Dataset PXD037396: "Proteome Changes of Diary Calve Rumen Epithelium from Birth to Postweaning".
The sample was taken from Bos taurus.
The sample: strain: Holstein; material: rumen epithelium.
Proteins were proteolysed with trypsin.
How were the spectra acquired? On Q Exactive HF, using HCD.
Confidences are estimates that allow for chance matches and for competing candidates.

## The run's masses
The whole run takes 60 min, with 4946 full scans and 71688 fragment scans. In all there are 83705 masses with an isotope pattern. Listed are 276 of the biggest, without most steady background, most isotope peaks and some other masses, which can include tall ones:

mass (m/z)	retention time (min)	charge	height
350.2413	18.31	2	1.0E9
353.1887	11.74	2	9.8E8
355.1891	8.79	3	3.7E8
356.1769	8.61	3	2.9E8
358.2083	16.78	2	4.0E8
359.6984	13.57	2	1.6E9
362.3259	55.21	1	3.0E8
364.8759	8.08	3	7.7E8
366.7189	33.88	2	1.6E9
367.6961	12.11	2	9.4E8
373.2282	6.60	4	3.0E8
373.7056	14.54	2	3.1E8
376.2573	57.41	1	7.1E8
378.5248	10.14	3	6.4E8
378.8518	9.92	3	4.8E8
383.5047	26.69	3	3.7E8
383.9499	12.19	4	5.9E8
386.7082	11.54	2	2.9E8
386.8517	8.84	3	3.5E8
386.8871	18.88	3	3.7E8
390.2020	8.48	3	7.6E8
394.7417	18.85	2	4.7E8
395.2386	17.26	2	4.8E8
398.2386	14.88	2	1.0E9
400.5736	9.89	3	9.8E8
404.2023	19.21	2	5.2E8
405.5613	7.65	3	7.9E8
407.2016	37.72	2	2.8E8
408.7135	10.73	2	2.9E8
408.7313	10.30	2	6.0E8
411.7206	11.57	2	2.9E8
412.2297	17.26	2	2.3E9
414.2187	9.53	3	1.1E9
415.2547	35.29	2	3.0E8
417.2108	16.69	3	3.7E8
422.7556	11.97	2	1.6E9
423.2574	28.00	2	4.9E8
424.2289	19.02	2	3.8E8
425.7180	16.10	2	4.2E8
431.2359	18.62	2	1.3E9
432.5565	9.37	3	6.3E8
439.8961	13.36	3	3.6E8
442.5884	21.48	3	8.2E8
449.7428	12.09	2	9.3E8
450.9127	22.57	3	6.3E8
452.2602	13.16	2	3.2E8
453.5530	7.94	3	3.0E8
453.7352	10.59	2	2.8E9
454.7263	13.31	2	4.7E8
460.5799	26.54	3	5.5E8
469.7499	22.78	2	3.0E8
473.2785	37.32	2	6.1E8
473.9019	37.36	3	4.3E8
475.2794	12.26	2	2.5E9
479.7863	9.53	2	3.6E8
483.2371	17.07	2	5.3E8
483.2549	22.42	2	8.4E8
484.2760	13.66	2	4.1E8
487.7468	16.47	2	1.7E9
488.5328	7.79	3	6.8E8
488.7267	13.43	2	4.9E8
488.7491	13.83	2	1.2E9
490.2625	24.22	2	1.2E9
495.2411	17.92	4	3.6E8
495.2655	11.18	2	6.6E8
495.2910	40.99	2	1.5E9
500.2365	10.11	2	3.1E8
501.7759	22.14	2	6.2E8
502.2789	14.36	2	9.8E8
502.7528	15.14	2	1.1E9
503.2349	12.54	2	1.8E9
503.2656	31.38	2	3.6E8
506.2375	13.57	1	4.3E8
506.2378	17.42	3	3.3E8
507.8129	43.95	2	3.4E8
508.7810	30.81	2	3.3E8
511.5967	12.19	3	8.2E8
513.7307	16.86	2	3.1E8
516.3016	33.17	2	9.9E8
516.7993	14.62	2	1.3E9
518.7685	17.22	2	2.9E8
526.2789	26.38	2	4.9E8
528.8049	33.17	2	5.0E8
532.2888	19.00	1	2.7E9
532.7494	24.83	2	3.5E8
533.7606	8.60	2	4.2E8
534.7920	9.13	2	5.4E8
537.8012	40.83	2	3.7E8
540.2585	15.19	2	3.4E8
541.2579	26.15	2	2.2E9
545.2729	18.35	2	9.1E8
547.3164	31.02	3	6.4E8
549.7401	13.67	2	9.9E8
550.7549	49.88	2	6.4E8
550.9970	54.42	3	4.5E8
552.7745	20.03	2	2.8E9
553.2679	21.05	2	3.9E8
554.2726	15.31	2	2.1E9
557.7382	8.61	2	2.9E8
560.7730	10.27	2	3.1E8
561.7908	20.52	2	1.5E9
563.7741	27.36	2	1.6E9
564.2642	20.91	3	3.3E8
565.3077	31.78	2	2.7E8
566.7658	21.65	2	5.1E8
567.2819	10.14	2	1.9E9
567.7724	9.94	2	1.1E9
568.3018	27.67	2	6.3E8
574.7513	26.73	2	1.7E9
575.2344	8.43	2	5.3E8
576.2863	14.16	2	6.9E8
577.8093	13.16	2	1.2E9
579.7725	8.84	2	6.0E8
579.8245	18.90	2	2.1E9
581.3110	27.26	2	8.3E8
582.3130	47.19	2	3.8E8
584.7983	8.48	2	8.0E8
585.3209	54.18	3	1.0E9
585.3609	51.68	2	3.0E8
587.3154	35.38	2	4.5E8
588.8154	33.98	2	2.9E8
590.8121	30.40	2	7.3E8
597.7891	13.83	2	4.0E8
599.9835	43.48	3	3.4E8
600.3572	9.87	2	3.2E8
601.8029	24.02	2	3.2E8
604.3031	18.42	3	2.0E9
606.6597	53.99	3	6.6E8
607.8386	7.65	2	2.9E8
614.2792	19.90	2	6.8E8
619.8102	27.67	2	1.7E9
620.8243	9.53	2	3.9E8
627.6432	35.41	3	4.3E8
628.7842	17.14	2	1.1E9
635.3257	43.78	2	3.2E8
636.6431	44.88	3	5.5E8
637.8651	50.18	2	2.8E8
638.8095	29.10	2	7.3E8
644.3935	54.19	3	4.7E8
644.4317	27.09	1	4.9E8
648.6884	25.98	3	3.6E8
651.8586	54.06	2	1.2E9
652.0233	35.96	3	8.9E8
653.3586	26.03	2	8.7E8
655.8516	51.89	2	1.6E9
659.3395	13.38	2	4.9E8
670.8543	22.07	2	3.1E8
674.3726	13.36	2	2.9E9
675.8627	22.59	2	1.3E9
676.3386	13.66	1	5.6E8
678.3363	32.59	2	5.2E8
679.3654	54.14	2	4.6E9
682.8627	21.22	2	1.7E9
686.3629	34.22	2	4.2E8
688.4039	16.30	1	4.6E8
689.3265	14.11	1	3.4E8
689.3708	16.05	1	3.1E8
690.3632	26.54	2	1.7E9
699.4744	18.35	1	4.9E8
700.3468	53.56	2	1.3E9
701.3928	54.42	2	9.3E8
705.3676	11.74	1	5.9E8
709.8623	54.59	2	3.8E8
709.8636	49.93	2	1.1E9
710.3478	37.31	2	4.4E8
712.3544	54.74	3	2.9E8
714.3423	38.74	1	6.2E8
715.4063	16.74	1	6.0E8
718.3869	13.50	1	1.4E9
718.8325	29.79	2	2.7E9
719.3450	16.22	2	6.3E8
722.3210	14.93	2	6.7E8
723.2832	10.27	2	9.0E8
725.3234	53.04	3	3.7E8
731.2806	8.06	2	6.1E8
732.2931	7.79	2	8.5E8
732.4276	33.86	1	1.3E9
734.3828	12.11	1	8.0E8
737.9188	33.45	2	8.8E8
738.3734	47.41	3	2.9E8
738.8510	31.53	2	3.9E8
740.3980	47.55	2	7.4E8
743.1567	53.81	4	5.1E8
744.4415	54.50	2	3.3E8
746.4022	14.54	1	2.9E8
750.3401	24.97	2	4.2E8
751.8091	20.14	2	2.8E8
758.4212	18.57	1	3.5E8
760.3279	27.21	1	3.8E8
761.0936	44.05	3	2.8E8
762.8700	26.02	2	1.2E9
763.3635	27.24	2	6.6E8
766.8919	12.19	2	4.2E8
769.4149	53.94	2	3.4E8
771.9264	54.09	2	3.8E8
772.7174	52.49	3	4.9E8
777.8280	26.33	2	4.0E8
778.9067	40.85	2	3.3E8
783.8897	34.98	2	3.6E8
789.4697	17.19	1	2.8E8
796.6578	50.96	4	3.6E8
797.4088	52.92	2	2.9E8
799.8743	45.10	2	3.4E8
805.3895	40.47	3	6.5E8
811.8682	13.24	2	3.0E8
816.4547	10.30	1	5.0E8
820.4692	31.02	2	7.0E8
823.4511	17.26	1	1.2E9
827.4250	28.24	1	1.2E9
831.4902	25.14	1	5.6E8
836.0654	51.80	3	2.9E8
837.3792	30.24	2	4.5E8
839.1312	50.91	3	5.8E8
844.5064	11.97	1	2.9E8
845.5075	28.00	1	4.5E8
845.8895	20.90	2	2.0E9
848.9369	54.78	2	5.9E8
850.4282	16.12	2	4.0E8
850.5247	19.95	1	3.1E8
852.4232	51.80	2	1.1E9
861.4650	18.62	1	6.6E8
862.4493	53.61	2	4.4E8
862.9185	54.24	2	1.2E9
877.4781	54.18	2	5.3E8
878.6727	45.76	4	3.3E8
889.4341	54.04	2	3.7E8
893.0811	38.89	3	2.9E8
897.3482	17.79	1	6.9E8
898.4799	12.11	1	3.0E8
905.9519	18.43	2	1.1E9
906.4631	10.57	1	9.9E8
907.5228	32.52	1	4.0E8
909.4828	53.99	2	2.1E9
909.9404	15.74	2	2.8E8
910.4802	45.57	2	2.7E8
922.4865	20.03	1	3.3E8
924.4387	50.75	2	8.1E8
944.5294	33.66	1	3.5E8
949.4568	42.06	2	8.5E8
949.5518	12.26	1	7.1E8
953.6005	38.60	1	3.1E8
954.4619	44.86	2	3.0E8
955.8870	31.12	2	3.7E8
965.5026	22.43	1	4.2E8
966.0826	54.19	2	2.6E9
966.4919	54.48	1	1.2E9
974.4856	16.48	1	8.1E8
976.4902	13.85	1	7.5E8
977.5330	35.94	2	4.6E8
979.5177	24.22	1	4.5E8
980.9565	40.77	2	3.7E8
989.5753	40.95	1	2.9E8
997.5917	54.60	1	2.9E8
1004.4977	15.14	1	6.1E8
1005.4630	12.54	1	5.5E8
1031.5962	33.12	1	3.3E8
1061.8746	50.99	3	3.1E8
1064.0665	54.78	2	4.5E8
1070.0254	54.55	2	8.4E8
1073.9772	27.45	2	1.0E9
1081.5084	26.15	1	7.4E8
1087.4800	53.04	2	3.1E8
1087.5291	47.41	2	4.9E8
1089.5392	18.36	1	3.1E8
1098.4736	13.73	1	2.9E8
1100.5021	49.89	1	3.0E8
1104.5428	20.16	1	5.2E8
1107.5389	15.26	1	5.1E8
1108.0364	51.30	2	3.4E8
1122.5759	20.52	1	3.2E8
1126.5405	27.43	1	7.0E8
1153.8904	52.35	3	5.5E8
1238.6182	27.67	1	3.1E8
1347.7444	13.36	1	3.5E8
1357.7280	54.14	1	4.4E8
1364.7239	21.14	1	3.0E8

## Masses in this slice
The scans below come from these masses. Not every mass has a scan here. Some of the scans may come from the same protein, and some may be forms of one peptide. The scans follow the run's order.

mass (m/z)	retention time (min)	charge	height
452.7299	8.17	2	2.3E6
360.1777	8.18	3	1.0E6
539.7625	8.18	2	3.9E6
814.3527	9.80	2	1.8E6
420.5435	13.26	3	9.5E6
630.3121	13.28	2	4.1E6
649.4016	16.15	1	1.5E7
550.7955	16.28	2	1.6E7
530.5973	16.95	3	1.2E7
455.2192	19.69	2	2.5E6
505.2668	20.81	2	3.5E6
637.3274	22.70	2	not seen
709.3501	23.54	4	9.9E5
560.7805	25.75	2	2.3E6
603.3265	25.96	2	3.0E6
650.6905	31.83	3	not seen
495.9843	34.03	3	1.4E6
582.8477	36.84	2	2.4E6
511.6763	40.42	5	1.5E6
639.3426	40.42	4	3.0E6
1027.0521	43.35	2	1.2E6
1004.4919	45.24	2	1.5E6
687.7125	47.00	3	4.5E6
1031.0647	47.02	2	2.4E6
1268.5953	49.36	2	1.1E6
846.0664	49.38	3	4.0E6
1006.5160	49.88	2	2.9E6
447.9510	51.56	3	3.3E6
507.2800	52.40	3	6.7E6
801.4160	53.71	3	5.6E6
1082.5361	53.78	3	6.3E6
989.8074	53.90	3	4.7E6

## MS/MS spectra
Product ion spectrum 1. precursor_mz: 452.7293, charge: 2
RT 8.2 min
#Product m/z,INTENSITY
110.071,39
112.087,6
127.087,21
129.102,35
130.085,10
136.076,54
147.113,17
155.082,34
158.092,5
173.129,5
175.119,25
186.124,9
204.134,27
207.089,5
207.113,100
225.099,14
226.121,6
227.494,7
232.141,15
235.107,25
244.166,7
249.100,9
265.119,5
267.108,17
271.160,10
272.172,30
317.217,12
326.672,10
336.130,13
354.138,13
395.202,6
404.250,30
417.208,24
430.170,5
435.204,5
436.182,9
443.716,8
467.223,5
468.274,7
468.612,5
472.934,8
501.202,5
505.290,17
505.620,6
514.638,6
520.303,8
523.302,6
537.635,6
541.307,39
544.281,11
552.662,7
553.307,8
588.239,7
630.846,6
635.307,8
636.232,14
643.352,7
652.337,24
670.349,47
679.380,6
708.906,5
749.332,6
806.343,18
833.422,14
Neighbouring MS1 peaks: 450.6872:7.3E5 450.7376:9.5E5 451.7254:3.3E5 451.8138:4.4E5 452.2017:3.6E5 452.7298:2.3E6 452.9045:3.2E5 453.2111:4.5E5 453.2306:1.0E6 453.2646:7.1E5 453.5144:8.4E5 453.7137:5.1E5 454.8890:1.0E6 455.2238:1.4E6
Match: AYEHSLGK, probability 0.99
Fragment matches: 110.071 Imm-H; 129.102 y1-H2O; 130.085 y1-NH3; 136.076 Imm-Y; 147.113 y1; 186.124 y2-H2O; 204.134 y2; 207.089 int HS-H2O; 207.113 a2; 225.099 int HS; 235.107 b2; 267.108 int EH; 271.160 y5 2+; 317.217 y3; 326.672 y6-H2O 2+; 336.130 int EHS-H2O; 354.138 int EHS; 395.202 int HSLG; 404.250 y4; 417.208 y7 2+; 430.170 int YEH; 443.716 parent-H2O 2+; 467.223 int EHSL; 501.202 b4; 523.302 y5-H2O; 541.307 y5; 588.239 b5; 652.337 y6-H2O; 670.349 y6; 833.422 y7

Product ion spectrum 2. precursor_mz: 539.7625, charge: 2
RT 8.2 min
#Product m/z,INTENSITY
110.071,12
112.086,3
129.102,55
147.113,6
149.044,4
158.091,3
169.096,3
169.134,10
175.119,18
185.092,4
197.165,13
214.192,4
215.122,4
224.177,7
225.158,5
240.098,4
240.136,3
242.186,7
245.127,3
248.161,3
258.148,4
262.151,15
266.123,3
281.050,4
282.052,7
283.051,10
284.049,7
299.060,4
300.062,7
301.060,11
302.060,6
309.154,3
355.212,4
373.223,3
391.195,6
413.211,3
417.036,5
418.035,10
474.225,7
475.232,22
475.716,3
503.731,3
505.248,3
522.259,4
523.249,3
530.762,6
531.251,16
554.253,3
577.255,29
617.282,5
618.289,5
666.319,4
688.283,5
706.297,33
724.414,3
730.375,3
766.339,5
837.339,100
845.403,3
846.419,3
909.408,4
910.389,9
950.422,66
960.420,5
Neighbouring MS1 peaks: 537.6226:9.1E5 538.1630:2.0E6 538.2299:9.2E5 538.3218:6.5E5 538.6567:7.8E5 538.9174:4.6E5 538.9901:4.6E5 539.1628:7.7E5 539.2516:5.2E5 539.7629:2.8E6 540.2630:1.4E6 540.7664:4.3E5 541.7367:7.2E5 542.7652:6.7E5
Match: KLMEGEESR, probability 0.99
Fragment matches: 112.086 Imm-R-NH3; 158.091 y1-NH3; 175.119 y1; 214.192 a2; 224.177 b2-H2O; 225.158 b2-NH3; 242.186 b2; 245.127 y2-NH3; 262.151 y2; 355.212 b3-H2O; 373.223 b3; 391.195 y3; 475.716 y8 2+; 530.762 parent-H2O 2+; 531.251 parent-NH3 2+; 577.255 y5; 688.283 y6-H2O; 706.297 y6; 837.339 y7; 950.422 y8

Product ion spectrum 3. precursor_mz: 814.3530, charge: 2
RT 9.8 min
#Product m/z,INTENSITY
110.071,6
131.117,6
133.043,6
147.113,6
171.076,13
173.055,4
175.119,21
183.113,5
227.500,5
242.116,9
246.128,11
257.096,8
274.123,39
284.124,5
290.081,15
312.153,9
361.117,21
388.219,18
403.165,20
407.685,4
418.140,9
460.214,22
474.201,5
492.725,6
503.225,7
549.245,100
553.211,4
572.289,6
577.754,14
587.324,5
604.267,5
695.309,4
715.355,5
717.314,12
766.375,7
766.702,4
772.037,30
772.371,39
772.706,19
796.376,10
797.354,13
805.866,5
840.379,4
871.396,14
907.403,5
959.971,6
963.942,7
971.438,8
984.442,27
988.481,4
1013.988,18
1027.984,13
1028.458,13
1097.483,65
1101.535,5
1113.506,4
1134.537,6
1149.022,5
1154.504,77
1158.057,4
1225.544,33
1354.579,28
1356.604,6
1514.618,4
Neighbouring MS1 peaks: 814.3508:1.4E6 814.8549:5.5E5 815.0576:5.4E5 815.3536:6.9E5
Match: IC[Carbamidomethyl]EAGP[Oxidation]P[Oxidation]GPP[Oxidation]GSP[Oxidation]GDR, probability 0.75; alternatively other, probability 0.25
Fragment matches: 133.043 Imm-C(cam); 171.076 int GP[Oxidation]; 173.055 int GD; 175.119 y1; 242.116 int AGP[Oxidation]; 246.128 a2; 274.123 b2; 284.124 int GP[Oxidation]P[Oxidation]; 290.081 int C[Carbamidomethyl]E; 361.117 int C[Carbamidomethyl]EA; 403.165 b3; 407.685 y8 2+; 418.140 int C[Carbamidomethyl]EAG; 460.214 y4; 474.201 b4; 492.725 y10 2+; 549.245 y11 2+; 577.754 y12 2+; 604.267 y6; 717.314 y7; 871.396 y9; 984.442 y10; 1097.483 y11; 1154.504 y12; 1225.544 y13; 1354.579 y14; 1514.618 y15

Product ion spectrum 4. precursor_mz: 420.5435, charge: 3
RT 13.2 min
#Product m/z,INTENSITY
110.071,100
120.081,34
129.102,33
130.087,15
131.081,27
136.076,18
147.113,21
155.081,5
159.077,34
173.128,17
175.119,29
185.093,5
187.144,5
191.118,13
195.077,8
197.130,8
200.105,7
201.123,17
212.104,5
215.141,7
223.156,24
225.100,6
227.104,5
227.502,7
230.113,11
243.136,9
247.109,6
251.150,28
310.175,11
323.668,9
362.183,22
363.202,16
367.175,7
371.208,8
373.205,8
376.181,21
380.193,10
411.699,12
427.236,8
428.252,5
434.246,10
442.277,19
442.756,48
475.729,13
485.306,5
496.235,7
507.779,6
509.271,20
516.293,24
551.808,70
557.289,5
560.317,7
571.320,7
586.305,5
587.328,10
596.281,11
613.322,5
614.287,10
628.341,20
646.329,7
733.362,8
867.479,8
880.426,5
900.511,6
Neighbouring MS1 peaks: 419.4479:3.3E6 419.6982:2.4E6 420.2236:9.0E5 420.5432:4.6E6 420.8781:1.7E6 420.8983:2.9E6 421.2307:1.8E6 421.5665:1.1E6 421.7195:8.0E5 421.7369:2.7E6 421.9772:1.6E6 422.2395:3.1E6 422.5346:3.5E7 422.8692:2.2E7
Match: HLEFSHAQYK, probability 0.99
Fragment matches: 110.071 Imm-H; 120.081 Imm-F; 129.102 y1-H2O; 130.087 y1-NH3; 136.076 Imm-Y; 147.113 y1; 200.105 int AQ; 223.156 a2; 225.100 int SH; 251.150 b2; 310.175 y2; 323.668 y5 2+; 362.183 b3-H2O; 367.175 b6-H2O 2+; 376.181 b6 2+; 380.193 b3; 411.699 b7 2+; 475.729 b8 2+; 496.235 y8-H2O 2+; 509.271 y4; 596.281 b5-H2O; 614.287 b5; 646.329 y5; 733.362 y6; 880.426 y7

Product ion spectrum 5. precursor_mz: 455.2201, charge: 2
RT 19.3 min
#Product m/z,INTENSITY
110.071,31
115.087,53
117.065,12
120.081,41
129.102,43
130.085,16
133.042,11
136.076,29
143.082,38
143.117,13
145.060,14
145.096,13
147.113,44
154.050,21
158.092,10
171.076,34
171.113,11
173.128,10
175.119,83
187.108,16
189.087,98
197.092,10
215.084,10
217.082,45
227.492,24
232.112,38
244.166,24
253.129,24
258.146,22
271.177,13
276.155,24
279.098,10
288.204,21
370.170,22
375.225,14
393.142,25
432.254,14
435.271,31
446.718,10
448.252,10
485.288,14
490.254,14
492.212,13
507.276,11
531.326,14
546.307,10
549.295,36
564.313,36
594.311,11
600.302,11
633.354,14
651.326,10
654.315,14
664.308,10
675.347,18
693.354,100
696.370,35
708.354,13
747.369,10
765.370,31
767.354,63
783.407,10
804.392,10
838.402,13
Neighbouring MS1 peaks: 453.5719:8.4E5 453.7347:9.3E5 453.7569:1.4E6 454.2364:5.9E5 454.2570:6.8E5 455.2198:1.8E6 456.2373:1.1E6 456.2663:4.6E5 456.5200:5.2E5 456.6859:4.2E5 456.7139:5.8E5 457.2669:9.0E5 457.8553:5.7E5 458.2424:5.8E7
Match: SEEEFIR, probability 0.99
Fragment matches: 120.081 Imm-F; 158.092 y1-NH3; 175.119 y1; 189.087 a2; 217.082 b2; 271.177 y2-NH3; 288.204 y2; 435.271 y3; 546.307 y4-H2O; 564.313 y4; 675.347 y5-H2O; 693.354 y5; 804.392 y6-H2O

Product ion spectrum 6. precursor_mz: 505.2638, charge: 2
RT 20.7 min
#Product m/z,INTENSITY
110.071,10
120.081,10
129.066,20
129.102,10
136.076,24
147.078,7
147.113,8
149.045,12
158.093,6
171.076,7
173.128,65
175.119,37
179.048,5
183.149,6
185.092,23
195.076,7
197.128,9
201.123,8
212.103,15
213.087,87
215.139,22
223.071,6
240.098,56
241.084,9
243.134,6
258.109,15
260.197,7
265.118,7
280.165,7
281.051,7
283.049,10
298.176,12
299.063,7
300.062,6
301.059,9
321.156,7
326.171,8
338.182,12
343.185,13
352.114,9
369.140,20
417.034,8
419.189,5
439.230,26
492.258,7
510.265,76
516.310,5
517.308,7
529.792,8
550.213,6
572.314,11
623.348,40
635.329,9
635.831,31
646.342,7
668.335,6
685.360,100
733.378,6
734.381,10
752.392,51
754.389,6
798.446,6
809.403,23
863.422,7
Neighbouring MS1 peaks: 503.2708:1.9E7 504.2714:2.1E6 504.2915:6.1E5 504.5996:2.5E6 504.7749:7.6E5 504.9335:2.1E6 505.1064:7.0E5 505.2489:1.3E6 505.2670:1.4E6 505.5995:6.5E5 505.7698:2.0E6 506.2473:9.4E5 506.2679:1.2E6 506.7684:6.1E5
Match: SIYEQELK, probability 0.90
Fragment matches: 129.102 y1-H2O; 136.076 Imm-Y; 147.113 y1; 173.128 a2; 201.123 b2; 260.197 y2; 646.342 y5; 809.403 y6; 863.422 b7

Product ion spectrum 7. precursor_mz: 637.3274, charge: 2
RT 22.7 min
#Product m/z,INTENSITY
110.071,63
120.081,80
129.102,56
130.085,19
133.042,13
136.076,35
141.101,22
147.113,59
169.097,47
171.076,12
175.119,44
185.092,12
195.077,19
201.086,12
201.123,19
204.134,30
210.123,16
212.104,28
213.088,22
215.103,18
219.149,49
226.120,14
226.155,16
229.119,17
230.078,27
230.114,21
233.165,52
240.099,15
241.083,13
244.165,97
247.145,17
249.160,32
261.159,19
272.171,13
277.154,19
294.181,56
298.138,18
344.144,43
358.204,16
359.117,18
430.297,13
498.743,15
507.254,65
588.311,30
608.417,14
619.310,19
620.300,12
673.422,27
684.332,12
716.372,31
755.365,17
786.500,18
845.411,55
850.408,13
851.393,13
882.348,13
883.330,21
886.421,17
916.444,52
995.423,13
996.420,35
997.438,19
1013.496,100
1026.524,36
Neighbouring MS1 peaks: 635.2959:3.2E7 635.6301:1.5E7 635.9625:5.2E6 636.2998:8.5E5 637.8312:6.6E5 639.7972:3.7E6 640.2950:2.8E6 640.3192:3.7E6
Match: FLPAEQAEVNR, probability 0.99
Fragment matches: 120.081 Imm-F; 175.119 y1; 233.165 a2; 261.159 b2; 298.138 int PAE; 498.743 y9-NH3 2+; 507.254 y9 2+; 588.311 y5; 716.372 y6; 845.411 y7; 886.421 b8; 916.444 y8; 1013.496 y9

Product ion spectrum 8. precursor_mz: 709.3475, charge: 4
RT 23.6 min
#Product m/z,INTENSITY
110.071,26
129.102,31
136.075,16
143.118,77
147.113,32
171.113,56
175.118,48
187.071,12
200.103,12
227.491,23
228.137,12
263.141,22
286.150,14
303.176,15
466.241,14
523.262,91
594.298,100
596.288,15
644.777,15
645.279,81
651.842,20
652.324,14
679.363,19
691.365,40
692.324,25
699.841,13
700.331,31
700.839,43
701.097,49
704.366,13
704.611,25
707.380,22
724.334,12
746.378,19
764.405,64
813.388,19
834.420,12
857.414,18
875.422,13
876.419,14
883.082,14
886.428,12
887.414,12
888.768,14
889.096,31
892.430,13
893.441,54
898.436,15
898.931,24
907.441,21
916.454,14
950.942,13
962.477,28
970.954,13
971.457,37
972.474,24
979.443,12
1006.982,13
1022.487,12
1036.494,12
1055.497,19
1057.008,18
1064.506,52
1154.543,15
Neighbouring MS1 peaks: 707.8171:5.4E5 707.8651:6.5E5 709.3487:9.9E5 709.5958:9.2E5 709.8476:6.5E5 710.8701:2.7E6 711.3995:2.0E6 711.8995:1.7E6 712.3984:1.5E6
Match: AVSAQAGHTAPMRPSYSTQEGLAGYQR, probability 0.99
Fragment matches: 110.071 Imm-H; 136.075 Imm-Y; 143.118 a2; 171.113 b2; 175.118 y1; 187.071 int EG; 200.103 int AQ; 286.150 y2-NH3; 303.176 y2; 466.241 y3; 523.262 y4; 594.298 y5; 596.288 y11-H2O 2+; 707.380 y6; 764.405 y7; 813.388 b16 2+; 875.422 y8-H2O; 876.419 b10-H2O; 887.414 b26 3+; 888.768 y25 3+; 889.096 y25 3+ 13C; 893.441 y8; 898.436 b18-H2O 2+; 898.931 b18-NH3 2+; 907.441 b18 2+; 962.477 b19-H2O 2+; 970.954 y17 2+; 971.457 b19 2+; 1055.497 b21-H2O 2+; 1057.008 y19 2+; 1064.506 b21 2+

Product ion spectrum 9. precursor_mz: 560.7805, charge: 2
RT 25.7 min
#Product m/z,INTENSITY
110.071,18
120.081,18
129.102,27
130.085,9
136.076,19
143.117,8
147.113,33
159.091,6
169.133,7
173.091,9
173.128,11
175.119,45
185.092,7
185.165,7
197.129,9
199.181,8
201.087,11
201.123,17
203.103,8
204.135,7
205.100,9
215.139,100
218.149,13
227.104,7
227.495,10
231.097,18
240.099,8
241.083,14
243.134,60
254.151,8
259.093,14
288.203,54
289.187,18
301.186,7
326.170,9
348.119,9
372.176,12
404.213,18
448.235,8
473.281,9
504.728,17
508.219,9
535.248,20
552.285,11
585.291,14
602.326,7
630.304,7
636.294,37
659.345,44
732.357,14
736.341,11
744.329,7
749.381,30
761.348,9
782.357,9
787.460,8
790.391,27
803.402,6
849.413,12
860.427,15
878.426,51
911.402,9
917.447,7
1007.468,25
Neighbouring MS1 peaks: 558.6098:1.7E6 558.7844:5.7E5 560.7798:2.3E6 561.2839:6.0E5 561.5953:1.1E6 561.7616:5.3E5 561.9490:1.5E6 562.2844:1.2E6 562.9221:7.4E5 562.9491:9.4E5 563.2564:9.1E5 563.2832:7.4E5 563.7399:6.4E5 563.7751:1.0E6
Match: LEELTMDAAK, probability 0.99
Fragment matches: 129.102 y1-H2O; 130.085 y1-NH3; 147.113 y1; 201.123 y2-NH3; 215.139 a2; 218.149 y2; 231.097 int EE-CO; 241.083 int EE-H2O; 243.134 b2; 259.093 int EE; 289.187 y3; 348.119 int TMD; 372.176 b3; 404.213 y4; 535.248 y5; 636.294 y6; 732.357 y7-NH3; 749.381 y7; 860.427 y8-H2O; 878.426 y8; 1007.468 y9

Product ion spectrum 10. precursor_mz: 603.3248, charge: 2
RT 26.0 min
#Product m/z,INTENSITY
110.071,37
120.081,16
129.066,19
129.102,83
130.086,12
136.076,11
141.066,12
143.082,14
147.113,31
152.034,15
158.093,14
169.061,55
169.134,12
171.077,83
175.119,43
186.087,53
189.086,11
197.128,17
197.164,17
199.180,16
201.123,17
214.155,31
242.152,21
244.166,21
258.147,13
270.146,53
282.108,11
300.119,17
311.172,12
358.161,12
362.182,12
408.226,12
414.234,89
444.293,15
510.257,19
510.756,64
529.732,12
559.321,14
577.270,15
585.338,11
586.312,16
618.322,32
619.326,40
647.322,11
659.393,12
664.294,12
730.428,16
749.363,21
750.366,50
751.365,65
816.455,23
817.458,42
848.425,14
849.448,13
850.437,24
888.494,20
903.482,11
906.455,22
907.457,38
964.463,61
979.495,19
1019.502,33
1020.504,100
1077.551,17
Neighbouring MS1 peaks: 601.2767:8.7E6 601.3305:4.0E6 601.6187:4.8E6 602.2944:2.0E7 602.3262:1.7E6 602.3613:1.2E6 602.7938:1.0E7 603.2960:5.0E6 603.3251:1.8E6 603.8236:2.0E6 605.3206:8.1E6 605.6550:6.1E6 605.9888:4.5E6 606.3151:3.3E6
Match: KISMVEELEK, probability 0.90
Fragment matches: 129.102 y1-H2O; 130.086 y1-NH3; 147.113 y1; 258.147 y2-H2O; 559.321 b5; 647.322 y5; 964.463 y8; 1077.551 y9

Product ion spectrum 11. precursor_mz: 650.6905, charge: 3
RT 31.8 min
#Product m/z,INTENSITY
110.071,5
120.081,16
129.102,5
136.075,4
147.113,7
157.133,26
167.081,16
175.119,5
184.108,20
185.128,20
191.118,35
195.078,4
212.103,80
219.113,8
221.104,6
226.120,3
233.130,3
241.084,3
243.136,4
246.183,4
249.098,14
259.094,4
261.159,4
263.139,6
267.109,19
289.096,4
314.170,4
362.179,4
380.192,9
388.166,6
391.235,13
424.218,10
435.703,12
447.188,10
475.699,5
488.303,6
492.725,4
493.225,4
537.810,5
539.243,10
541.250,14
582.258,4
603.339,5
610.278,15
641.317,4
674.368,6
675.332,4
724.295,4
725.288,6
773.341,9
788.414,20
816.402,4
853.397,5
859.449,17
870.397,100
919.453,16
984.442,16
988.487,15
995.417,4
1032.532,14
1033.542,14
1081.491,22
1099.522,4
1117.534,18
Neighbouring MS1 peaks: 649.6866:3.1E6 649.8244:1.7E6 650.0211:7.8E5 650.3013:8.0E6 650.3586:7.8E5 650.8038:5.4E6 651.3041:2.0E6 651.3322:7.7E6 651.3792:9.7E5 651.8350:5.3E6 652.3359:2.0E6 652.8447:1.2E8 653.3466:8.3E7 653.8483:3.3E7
Match: RAEELHQQDVLLTQLR isolated at M+1, probability 0.30; alternatively other, probability 0.70
Fragment matches: 110.071 Imm-H; 175.119 y1; 788.414 y13-NH3 2+

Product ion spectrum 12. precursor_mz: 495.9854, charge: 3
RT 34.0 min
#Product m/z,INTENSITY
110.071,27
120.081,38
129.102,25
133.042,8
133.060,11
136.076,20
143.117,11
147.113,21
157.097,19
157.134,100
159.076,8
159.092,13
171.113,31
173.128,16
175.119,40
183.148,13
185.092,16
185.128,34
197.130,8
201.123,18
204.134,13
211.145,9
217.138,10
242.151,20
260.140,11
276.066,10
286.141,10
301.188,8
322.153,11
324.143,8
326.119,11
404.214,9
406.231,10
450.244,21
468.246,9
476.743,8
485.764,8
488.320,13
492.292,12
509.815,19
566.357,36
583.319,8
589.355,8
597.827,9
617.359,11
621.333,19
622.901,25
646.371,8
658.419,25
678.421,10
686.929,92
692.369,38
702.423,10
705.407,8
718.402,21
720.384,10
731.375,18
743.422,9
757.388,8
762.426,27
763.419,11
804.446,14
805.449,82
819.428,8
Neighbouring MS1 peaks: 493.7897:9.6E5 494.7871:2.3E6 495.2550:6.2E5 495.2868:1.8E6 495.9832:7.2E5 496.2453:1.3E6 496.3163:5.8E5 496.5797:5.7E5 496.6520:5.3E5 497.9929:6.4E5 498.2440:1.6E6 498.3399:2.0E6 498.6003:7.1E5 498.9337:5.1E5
Match: LGALLQLHRPVLR, probability 0.99
Fragment matches: 110.071 Imm-H; 143.117 a2; 171.113 b2; 175.119 y1; 242.151 b3; 492.292 int LQLH; 509.815 y8 2+; 566.357 y9 2+; 622.901 y10 2+; 658.419 y11 2+; 678.421 y12-NH3 2+; 686.929 y12 2+

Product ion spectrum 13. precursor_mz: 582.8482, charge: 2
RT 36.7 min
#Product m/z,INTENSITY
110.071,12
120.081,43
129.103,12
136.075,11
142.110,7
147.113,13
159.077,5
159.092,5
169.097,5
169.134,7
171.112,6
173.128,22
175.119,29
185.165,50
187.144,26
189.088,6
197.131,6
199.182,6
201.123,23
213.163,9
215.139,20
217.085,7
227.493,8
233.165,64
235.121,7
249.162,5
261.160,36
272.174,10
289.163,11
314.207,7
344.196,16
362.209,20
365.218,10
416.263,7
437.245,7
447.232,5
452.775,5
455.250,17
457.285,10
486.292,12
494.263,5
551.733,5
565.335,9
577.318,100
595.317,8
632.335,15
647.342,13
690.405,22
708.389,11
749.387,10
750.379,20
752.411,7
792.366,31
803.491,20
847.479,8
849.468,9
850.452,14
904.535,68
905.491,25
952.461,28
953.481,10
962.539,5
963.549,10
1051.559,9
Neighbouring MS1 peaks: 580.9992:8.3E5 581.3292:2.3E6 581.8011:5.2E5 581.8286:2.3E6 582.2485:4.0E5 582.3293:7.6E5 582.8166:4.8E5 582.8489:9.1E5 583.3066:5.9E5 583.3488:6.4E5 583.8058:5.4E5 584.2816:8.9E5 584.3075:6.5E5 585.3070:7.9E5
Match: FITLLPHAPR, probability 0.99
Fragment matches: 110.071 Imm-H; 120.081 Imm-F; 169.097 int AP; 175.119 y1; 187.144 int IT-CO; 215.139 int IT; 233.165 a2; 235.121 int PH; 261.160 b2; 272.174 y2; 289.163 y5 2+; 344.196 b3-H2O; 362.209 b3; 452.775 y8 2+; 457.285 b4-H2O; 577.318 y5; 690.405 y6; 803.491 y7; 904.535 y8

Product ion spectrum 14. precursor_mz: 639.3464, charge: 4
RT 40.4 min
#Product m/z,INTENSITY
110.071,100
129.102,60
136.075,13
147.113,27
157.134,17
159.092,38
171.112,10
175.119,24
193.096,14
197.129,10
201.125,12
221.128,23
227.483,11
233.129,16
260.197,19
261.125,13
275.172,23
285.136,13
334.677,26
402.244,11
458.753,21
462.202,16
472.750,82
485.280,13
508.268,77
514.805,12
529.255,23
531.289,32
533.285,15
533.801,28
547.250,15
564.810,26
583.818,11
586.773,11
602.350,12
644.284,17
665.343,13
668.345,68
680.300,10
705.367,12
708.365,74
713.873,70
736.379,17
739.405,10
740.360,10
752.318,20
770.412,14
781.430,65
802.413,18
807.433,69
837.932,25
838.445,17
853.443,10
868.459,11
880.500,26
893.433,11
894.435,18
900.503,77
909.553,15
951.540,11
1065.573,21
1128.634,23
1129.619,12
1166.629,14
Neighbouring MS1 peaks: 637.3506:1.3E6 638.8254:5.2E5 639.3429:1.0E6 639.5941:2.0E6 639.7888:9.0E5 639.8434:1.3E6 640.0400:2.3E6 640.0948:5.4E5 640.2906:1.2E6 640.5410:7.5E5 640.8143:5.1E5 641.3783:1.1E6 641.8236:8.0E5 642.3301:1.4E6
Match: LPRPEDVHALPYTNAVLHEVQR, probability 0.99
Fragment matches: 110.071 Imm-H; 136.075 Imm-Y; 171.112 int AV; 175.119 y1; 233.129 int PY-CO; 261.125 int PY; 334.677 y5 2+; 402.244 y3; 472.750 b8 2+; 508.268 b9 2+; 531.289 y4; 533.285 y9 2+; 547.250 int PYTNA; 564.810 b10 2+; 583.818 y10 2+; 665.343 y11 2+; 668.345 y5; 705.367 y12-NH3 2+; 708.365 b6; 713.873 y12 2+; 736.379 b13-H2O 2+; 770.412 y13 2+; 781.430 y6; 802.413 b14 2+; 807.433 b7; 837.932 b15 2+; 880.500 y7; 951.540 y8; 1065.573 y9; 1166.629 y10

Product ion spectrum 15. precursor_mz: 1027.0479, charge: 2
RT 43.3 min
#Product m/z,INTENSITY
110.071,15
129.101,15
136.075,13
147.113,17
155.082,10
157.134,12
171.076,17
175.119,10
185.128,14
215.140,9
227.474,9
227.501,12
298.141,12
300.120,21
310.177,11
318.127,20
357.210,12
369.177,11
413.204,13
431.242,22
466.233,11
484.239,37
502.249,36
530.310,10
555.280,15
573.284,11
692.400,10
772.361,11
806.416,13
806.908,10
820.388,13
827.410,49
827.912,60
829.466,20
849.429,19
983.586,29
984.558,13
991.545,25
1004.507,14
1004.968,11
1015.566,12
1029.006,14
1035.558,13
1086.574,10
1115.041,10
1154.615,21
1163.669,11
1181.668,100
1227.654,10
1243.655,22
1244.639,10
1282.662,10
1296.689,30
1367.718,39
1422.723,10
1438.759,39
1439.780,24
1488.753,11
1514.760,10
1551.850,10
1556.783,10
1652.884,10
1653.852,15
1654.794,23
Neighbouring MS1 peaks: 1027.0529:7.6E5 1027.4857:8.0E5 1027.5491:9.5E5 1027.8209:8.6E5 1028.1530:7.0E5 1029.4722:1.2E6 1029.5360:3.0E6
Match: AISETLAADPTPAATIVHFK, probability 0.99
Fragment matches: 110.071 Imm-H; 129.101 y1-H2O; 147.113 y1; 157.134 a2; 185.128 b2; 300.120 int SET-H2O; 318.127 int SET; 357.210 int TLAA; 431.242 y3; 484.239 b5-H2O; 502.249 b5; 530.310 y4; 983.586 y9; 991.545 y19 2+; 1163.669 y11-H2O; 1181.668 y11; 1296.689 y12; 1367.718 y13; 1438.759 y14; 1551.850 y15; 1652.884 y16

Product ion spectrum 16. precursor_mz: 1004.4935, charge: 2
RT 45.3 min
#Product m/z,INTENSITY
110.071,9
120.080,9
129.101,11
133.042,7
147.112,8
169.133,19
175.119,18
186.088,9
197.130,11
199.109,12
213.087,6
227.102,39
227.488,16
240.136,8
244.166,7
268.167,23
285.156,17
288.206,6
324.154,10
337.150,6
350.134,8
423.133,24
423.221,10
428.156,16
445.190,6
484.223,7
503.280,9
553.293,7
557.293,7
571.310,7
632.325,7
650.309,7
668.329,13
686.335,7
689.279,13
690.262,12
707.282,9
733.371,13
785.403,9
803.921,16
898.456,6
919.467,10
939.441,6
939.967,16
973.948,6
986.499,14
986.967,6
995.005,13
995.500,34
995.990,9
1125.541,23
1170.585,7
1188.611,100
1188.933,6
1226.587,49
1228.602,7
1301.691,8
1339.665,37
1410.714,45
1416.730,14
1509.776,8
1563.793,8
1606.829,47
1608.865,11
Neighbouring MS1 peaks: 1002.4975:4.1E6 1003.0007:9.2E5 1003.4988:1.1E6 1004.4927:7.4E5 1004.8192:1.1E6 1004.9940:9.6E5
Match: QGVC[Carbamidomethyl]FDIPTASVTEVQEK, probability 0.99
Fragment matches: 120.080 Imm-F; 129.101 y1-H2O; 133.042 Imm-C(cam); 147.112 y1; 186.088 b2; 285.156 b3; 423.133 int C[Carbamidomethyl]FD; 428.156 b4-NH3; 445.190 b4; 503.280 y4; 557.293 int PTASVT; 632.325 y5; 689.279 b6-H2O; 690.262 b6-NH3; 707.282 b6; 733.371 y6; 919.467 y8; 995.990 parent-NH3 2+; 1170.585 y11-H2O; 1188.611 y11; 1301.691 y12; 1416.730 y13; 1563.793 y14

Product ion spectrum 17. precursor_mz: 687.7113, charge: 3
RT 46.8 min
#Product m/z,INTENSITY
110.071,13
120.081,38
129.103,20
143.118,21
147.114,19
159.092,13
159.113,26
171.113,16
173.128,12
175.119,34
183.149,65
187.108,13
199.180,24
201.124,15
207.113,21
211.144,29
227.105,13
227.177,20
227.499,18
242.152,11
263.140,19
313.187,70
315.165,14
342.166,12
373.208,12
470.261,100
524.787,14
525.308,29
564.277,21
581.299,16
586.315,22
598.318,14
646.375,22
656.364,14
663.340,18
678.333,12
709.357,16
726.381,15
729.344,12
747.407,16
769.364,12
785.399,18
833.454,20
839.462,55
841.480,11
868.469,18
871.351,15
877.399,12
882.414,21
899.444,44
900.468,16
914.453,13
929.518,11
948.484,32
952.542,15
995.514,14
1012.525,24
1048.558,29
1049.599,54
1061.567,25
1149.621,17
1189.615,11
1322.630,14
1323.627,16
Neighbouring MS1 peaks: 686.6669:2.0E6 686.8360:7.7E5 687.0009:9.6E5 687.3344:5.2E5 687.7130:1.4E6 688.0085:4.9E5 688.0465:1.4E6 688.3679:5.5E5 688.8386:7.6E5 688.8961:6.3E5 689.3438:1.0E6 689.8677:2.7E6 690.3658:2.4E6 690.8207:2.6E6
Match: GLDKLEENLPILQQPPEK, probability 0.99
Fragment matches: 129.103 y1-H2O; 143.118 a2; 147.114 y1; 171.113 b2; 187.108 y3 2+; 373.208 y3; 470.261 y4; 525.308 y9 2+; 581.299 y5-NH3; 598.318 y5; 656.364 b6; 709.357 y6-NH3; 726.381 y6; 785.399 b7; 839.462 y7; 882.414 b8-NH3; 899.444 b8; 952.542 y8; 995.514 b9-NH3; 1012.525 b9; 1049.599 y9

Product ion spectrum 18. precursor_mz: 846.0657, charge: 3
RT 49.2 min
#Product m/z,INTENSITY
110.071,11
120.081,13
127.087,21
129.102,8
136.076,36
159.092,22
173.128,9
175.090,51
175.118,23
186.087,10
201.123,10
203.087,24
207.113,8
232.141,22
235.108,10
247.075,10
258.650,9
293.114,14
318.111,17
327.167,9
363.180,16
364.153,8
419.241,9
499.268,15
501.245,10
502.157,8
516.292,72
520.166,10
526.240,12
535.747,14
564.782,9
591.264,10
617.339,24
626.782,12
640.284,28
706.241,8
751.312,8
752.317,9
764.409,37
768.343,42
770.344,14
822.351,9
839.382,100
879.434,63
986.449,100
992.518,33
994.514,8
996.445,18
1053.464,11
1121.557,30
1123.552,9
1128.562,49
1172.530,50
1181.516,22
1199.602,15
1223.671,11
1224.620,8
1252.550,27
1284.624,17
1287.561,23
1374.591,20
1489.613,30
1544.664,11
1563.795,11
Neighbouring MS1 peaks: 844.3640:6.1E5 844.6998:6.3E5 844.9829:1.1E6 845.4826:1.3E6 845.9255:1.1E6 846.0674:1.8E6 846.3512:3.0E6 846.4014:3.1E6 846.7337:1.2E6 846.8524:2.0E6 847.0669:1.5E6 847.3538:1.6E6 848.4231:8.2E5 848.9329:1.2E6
Match: VTYHPDGPEGQAYEIDFTPPFR, probability 0.99
Fragment matches: 110.071 Imm-H; 120.081 Imm-F; 136.076 Imm-Y; 173.128 a2; 175.118 y1; 186.087 int GQ; 201.123 b2; 207.113 int AY-CO; 235.108 int AY; 258.650 y4 2+; 293.114 int YE; 364.153 int AYE; 419.241 y3; 499.268 y4-NH3; 501.245 b4; 516.292 y4; 591.264 b11 2+; 617.339 y5; 626.782 b12 2+; 764.409 y6; 770.344 b7; 879.434 y7; 992.518 y8; 996.445 b9; 1053.464 b10; 1121.557 y9; 1172.530 b21-H2O 2+; 1181.516 b11; 1252.550 b12; 1284.624 y10; 1544.664 b14
Further peaks fit a co-eluting peptide: AMDSDWFAQNYMGR, charge 2, m/z 846.35; its peaks: 232.141 y2; 318.111 b3; 363.180 y3; 520.166 b5; 526.240 y4; 640.284 y5; 768.343 y6; 839.382 y7; 986.449 y8; 1287.561 y10; 1374.591 y11; 1489.613 y12

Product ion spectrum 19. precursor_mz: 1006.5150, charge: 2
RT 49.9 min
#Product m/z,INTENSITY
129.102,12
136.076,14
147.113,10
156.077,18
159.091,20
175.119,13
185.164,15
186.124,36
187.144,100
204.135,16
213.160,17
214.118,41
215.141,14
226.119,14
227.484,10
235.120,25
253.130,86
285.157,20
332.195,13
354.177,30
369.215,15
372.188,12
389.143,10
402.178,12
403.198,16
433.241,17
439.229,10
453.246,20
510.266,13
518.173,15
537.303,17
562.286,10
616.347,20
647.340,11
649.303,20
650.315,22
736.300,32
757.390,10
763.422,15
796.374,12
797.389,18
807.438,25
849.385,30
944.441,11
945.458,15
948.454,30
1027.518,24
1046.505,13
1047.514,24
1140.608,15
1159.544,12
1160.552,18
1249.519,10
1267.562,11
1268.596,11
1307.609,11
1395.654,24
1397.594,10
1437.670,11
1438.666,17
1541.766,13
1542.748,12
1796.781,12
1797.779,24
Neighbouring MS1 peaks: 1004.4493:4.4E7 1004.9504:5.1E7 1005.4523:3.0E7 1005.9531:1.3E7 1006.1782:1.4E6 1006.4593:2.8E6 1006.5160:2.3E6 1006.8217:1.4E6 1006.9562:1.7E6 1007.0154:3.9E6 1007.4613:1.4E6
Match: NVASVC[Carbamidomethyl]LQIGYPTVASVPH, probability 0.99
Fragment matches: 136.076 Imm-Y; 156.077 y1; 186.124 a2; 214.118 b2; 235.120 y2-H2O; 253.130 y2; 285.157 b3; 354.177 b4-H2O; 369.215 int PTVA; 372.188 b4; 402.178 int C[Carbamidomethyl]LQ; 439.229 y4; 453.246 b5-H2O; 510.266 y5; 807.438 y8; 1027.518 y10; 1140.608 y11; 1541.766 y14

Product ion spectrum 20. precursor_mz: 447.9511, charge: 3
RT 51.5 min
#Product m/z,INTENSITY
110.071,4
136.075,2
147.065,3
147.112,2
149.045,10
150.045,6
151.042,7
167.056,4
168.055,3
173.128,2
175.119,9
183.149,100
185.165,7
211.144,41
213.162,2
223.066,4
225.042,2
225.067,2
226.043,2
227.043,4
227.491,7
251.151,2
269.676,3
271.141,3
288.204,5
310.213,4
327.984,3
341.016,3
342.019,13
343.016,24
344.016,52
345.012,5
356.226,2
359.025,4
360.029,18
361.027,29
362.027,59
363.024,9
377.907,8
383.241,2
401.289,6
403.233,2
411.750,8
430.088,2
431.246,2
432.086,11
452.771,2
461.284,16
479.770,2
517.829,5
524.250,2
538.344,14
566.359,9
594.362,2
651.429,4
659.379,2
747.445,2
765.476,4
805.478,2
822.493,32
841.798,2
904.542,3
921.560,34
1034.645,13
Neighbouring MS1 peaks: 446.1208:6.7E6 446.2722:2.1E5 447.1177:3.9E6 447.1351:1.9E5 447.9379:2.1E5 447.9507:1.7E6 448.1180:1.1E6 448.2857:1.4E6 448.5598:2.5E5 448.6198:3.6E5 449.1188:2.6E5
Match: PLPLVGNLHLLR, probability 0.99
Fragment matches: 110.071 Imm-H; 175.119 y1; 183.149 a2; 185.165 int LV-CO; 211.144 b2; 213.162 int LV; 251.151 int LH; 269.676 y4 2+; 271.141 int VGN; 288.204 y2; 310.213 int PLV; 377.907 y10 3+; 383.241 y6 2+; 401.289 y3; 403.233 y7-NH3 2+; 411.750 y7 2+; 452.771 y8-NH3 2+; 461.284 y8 2+; 517.829 y9 2+; 538.344 y4; 566.359 y10 2+; 594.362 int PLVGNL; 651.429 y5; 765.476 y6; 822.493 y7; 904.542 y8-NH3; 921.560 y8; 1034.645 y9

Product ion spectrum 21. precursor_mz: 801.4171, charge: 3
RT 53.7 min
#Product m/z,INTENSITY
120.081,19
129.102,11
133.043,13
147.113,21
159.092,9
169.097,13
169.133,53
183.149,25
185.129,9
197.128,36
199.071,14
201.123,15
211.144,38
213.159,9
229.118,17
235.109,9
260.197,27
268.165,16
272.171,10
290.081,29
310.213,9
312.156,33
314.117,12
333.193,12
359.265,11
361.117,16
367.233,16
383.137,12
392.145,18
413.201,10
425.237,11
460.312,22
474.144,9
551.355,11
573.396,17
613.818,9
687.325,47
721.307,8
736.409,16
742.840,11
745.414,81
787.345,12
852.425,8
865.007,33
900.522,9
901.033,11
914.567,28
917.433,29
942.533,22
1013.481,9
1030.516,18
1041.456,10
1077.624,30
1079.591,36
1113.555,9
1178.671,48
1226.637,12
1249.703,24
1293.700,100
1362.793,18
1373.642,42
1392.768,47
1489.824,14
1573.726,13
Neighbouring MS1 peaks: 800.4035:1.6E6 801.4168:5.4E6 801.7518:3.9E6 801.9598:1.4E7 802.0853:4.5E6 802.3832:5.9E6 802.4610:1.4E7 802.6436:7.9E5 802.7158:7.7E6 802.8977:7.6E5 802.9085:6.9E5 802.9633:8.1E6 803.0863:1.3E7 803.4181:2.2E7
Match: C[Pyro-carbamidomethyl]AVC[Carbamidomethyl]EAPAVVIAVHSQTIQIPR, probability 0.40; alternatively other, probability 0.60
Fragment matches: 133.043 Imm-C(cam); 272.171 y2; 314.117 b3; 474.144 b4; 865.007 y16 2+; 900.522 y17 2+; 942.533 y8; 1079.591 y9; 1178.671 y10; 1249.703 y11; 1362.793 y12

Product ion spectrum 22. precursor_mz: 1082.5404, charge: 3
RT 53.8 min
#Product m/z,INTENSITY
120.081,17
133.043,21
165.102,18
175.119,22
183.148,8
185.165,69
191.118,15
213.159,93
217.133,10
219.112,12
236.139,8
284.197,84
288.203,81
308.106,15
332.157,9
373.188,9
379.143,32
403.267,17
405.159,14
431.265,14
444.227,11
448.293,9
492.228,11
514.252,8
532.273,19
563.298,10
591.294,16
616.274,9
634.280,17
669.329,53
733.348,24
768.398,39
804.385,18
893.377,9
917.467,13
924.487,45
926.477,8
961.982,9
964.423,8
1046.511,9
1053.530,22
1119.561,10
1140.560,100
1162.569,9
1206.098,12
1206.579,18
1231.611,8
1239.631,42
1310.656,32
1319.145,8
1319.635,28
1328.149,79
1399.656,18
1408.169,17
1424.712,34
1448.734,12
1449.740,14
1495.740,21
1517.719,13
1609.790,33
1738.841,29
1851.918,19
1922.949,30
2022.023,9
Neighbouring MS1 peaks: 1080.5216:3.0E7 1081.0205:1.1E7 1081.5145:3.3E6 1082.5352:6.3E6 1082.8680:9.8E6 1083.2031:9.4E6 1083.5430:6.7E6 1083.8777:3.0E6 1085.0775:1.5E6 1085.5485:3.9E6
Match: LVAFC[Carbamidomethyl]PFSSSQVALENANAVSEGVVHEDLR, probability 0.99
Fragment matches: 120.081 Imm-F; 133.043 Imm-C(cam); 175.119 y1; 185.165 a2; 191.118 int AF-CO; 213.159 b2; 219.112 int AF; 284.197 b3; 288.203 y2; 308.106 int FC[Carbamidomethyl]; 332.157 int PFS; 379.143 int AFC[Carbamidomethyl]; 403.267 a4; 405.159 int FC[Carbamidomethyl]P; 431.265 b4; 532.273 y4; 563.298 a5; 591.294 b5; 634.280 int PFSSSQ; 669.329 y5; 768.398 y6; 924.487 y8; 961.982 y18 2+; 1053.530 y9; 1140.560 y10; 1162.569 y22 2+; 1206.098 y23 2+; 1239.631 y11; 1310.656 y12; 1319.145 y25-H2O 2+; 1319.635 y25-NH3 2+; 1328.149 y25 2+; 1399.656 y26-NH3 2+; 1408.169 y26 2+; 1424.712 y13; 1495.740 y14; 1609.790 y15; 1738.841 y16; 1851.918 y17; 1922.949 y18; 2022.023 y19

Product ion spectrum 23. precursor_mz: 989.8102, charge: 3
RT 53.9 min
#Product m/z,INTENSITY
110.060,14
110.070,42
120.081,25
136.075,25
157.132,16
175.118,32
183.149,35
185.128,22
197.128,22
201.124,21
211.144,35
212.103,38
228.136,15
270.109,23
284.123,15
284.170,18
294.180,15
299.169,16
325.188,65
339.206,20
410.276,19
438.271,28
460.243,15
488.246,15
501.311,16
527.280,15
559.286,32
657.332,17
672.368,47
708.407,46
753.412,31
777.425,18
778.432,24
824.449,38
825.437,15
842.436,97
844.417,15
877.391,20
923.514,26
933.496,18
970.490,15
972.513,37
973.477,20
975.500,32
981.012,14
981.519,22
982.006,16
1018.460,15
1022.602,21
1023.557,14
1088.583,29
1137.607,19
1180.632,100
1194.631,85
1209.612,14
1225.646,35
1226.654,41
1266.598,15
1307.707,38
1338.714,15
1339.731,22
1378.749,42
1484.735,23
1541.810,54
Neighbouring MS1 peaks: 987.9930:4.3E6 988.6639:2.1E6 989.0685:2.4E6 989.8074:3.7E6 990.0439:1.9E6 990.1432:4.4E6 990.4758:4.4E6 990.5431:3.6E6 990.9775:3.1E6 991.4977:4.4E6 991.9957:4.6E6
Match: ALNPNFC[Carbamidomethyl]FLQC[Carbamidomethyl]TSAYPLQPEDVNLR, probability 0.90
Fragment matches: 120.081 Imm-F; 136.075 Imm-Y; 157.132 a2; 175.118 y1; 185.128 b2; 299.169 b3; 325.188 int LNP; 501.311 y4; 657.332 b6; 842.436 y7; 970.490 y8; 1180.632 y10; 1484.735 y13-NH3

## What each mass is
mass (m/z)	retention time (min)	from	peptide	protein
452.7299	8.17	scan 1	AYEHSLGK	PLIN3
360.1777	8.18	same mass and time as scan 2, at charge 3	KLMEGEESR	KRT80 (or a close relative)
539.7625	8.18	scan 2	KLMEGEESR	KRT80 (or a close relative)
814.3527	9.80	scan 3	IC[Carbamidomethyl]EAGP[Oxidation]P[Oxidation]GPP[Oxidation]GSP[Oxidation]GDR (uncertain)	COL4A5, if the peptide is right
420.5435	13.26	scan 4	HLEFSHAQYK	NANS
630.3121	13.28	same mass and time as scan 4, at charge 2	HLEFSHAQYK	NANS
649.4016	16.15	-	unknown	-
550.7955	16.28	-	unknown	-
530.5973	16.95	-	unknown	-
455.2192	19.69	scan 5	SEEEFIR	KARS1
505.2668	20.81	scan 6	SIYEQELK	KRT80 (or a close relative)
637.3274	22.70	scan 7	FLPAEQAEVNR	MEAK7
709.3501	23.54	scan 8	AVSAQAGHTAPMRPSYSTQEGLAGYQR	TNS1
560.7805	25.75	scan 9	LEELTMDAAK	NOP56
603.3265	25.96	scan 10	KISMVEELEK	KARS1
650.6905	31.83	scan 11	RAEELHQQDVLLTQLR isolated at M+1 (only a guess)	TBCC, if the peptide is right
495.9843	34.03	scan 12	LGALLQLHRPVLR	CYP2W1
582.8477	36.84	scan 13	FITLLPHAPR	CYP2W1
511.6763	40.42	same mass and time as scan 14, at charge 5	LPRPEDVHALPYTNAVLHEVQR	CYP2W1
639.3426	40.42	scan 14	LPRPEDVHALPYTNAVLHEVQR	CYP2W1
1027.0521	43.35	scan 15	AISETLAADPTPAATIVHFK	TNS1
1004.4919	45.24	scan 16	QGVC[Carbamidomethyl]FDIPTASVTEVQEK	DDX21
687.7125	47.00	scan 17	GLDKLEENLPILQQPPEK	PLIN3
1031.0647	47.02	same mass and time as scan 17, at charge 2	GLDKLEENLPILQQPPEK	PLIN3
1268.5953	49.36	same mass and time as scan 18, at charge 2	VTYHPDGPEGQAYEIDFTPPFR	KARS1
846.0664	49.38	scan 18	VTYHPDGPEGQAYEIDFTPPFR	KARS1
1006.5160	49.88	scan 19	NVASVC[Carbamidomethyl]LQIGYPTVASVPH	RPLP0
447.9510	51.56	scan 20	PLPLVGNLHLLR	CYP2W1
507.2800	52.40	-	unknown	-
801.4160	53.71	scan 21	C[Pyro-carbamidomethyl]AVC[Carbamidomethyl]EAPAVVIAVHSQTIQIPR (only a guess)	COL4A5, if the peptide is right
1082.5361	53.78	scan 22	LVAFC[Carbamidomethyl]PFSSSQVALENANAVSEGVVHEDLR	NOP56
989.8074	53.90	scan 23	ALNPNFC[Carbamidomethyl]FLQC[Carbamidomethyl]TSAYPLQPEDVNLR	NANS

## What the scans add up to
- Scans 1 and 17: 2 peptides of Perilipin (PLIN3, Q3SX32). These scans cover residues 99-116 and 254-261 of its 438 residues.
- Scans 2 and 6: 2 peptides of Keratin, type II cytoskeletal 80 (KRT80, A0JND2). These scans cover residues 218-225 and 385-393 of its 422 residues.
- Scans 4 and 23: 2 peptides of N-acetylneuraminate-9-phosphate synthase (NANS, Q1RMX7). These scans cover residues 87-96 and 174-198 of its 359 residues.
- Scans 5, 10 and 18: 3 peptides of Lysine--tRNA ligase (KARS1, F1MMK8). These scans cover residues 345-351 and 551-582 of its 777 residues.
- Scans 8 and 15: 2 peptides of Tensin-1 (TNS1, Q9GLM4). These scans cover residues 692-718 and 1769-1788 of its 1883 residues.
- Scans 9 and 22: 2 peptides of Nucleolar protein 56 (NOP56, Q3SZ63). These scans cover residues 48-77 and 231-240 of its 596 residues.
- Scans 12, 13, 14 and 20: 4 peptides of Cytochrome P450 2W1 (CYP2W1, F1MXW1). These scans cover residues 134-145, 320-332 and 432-463 of its 590 residues.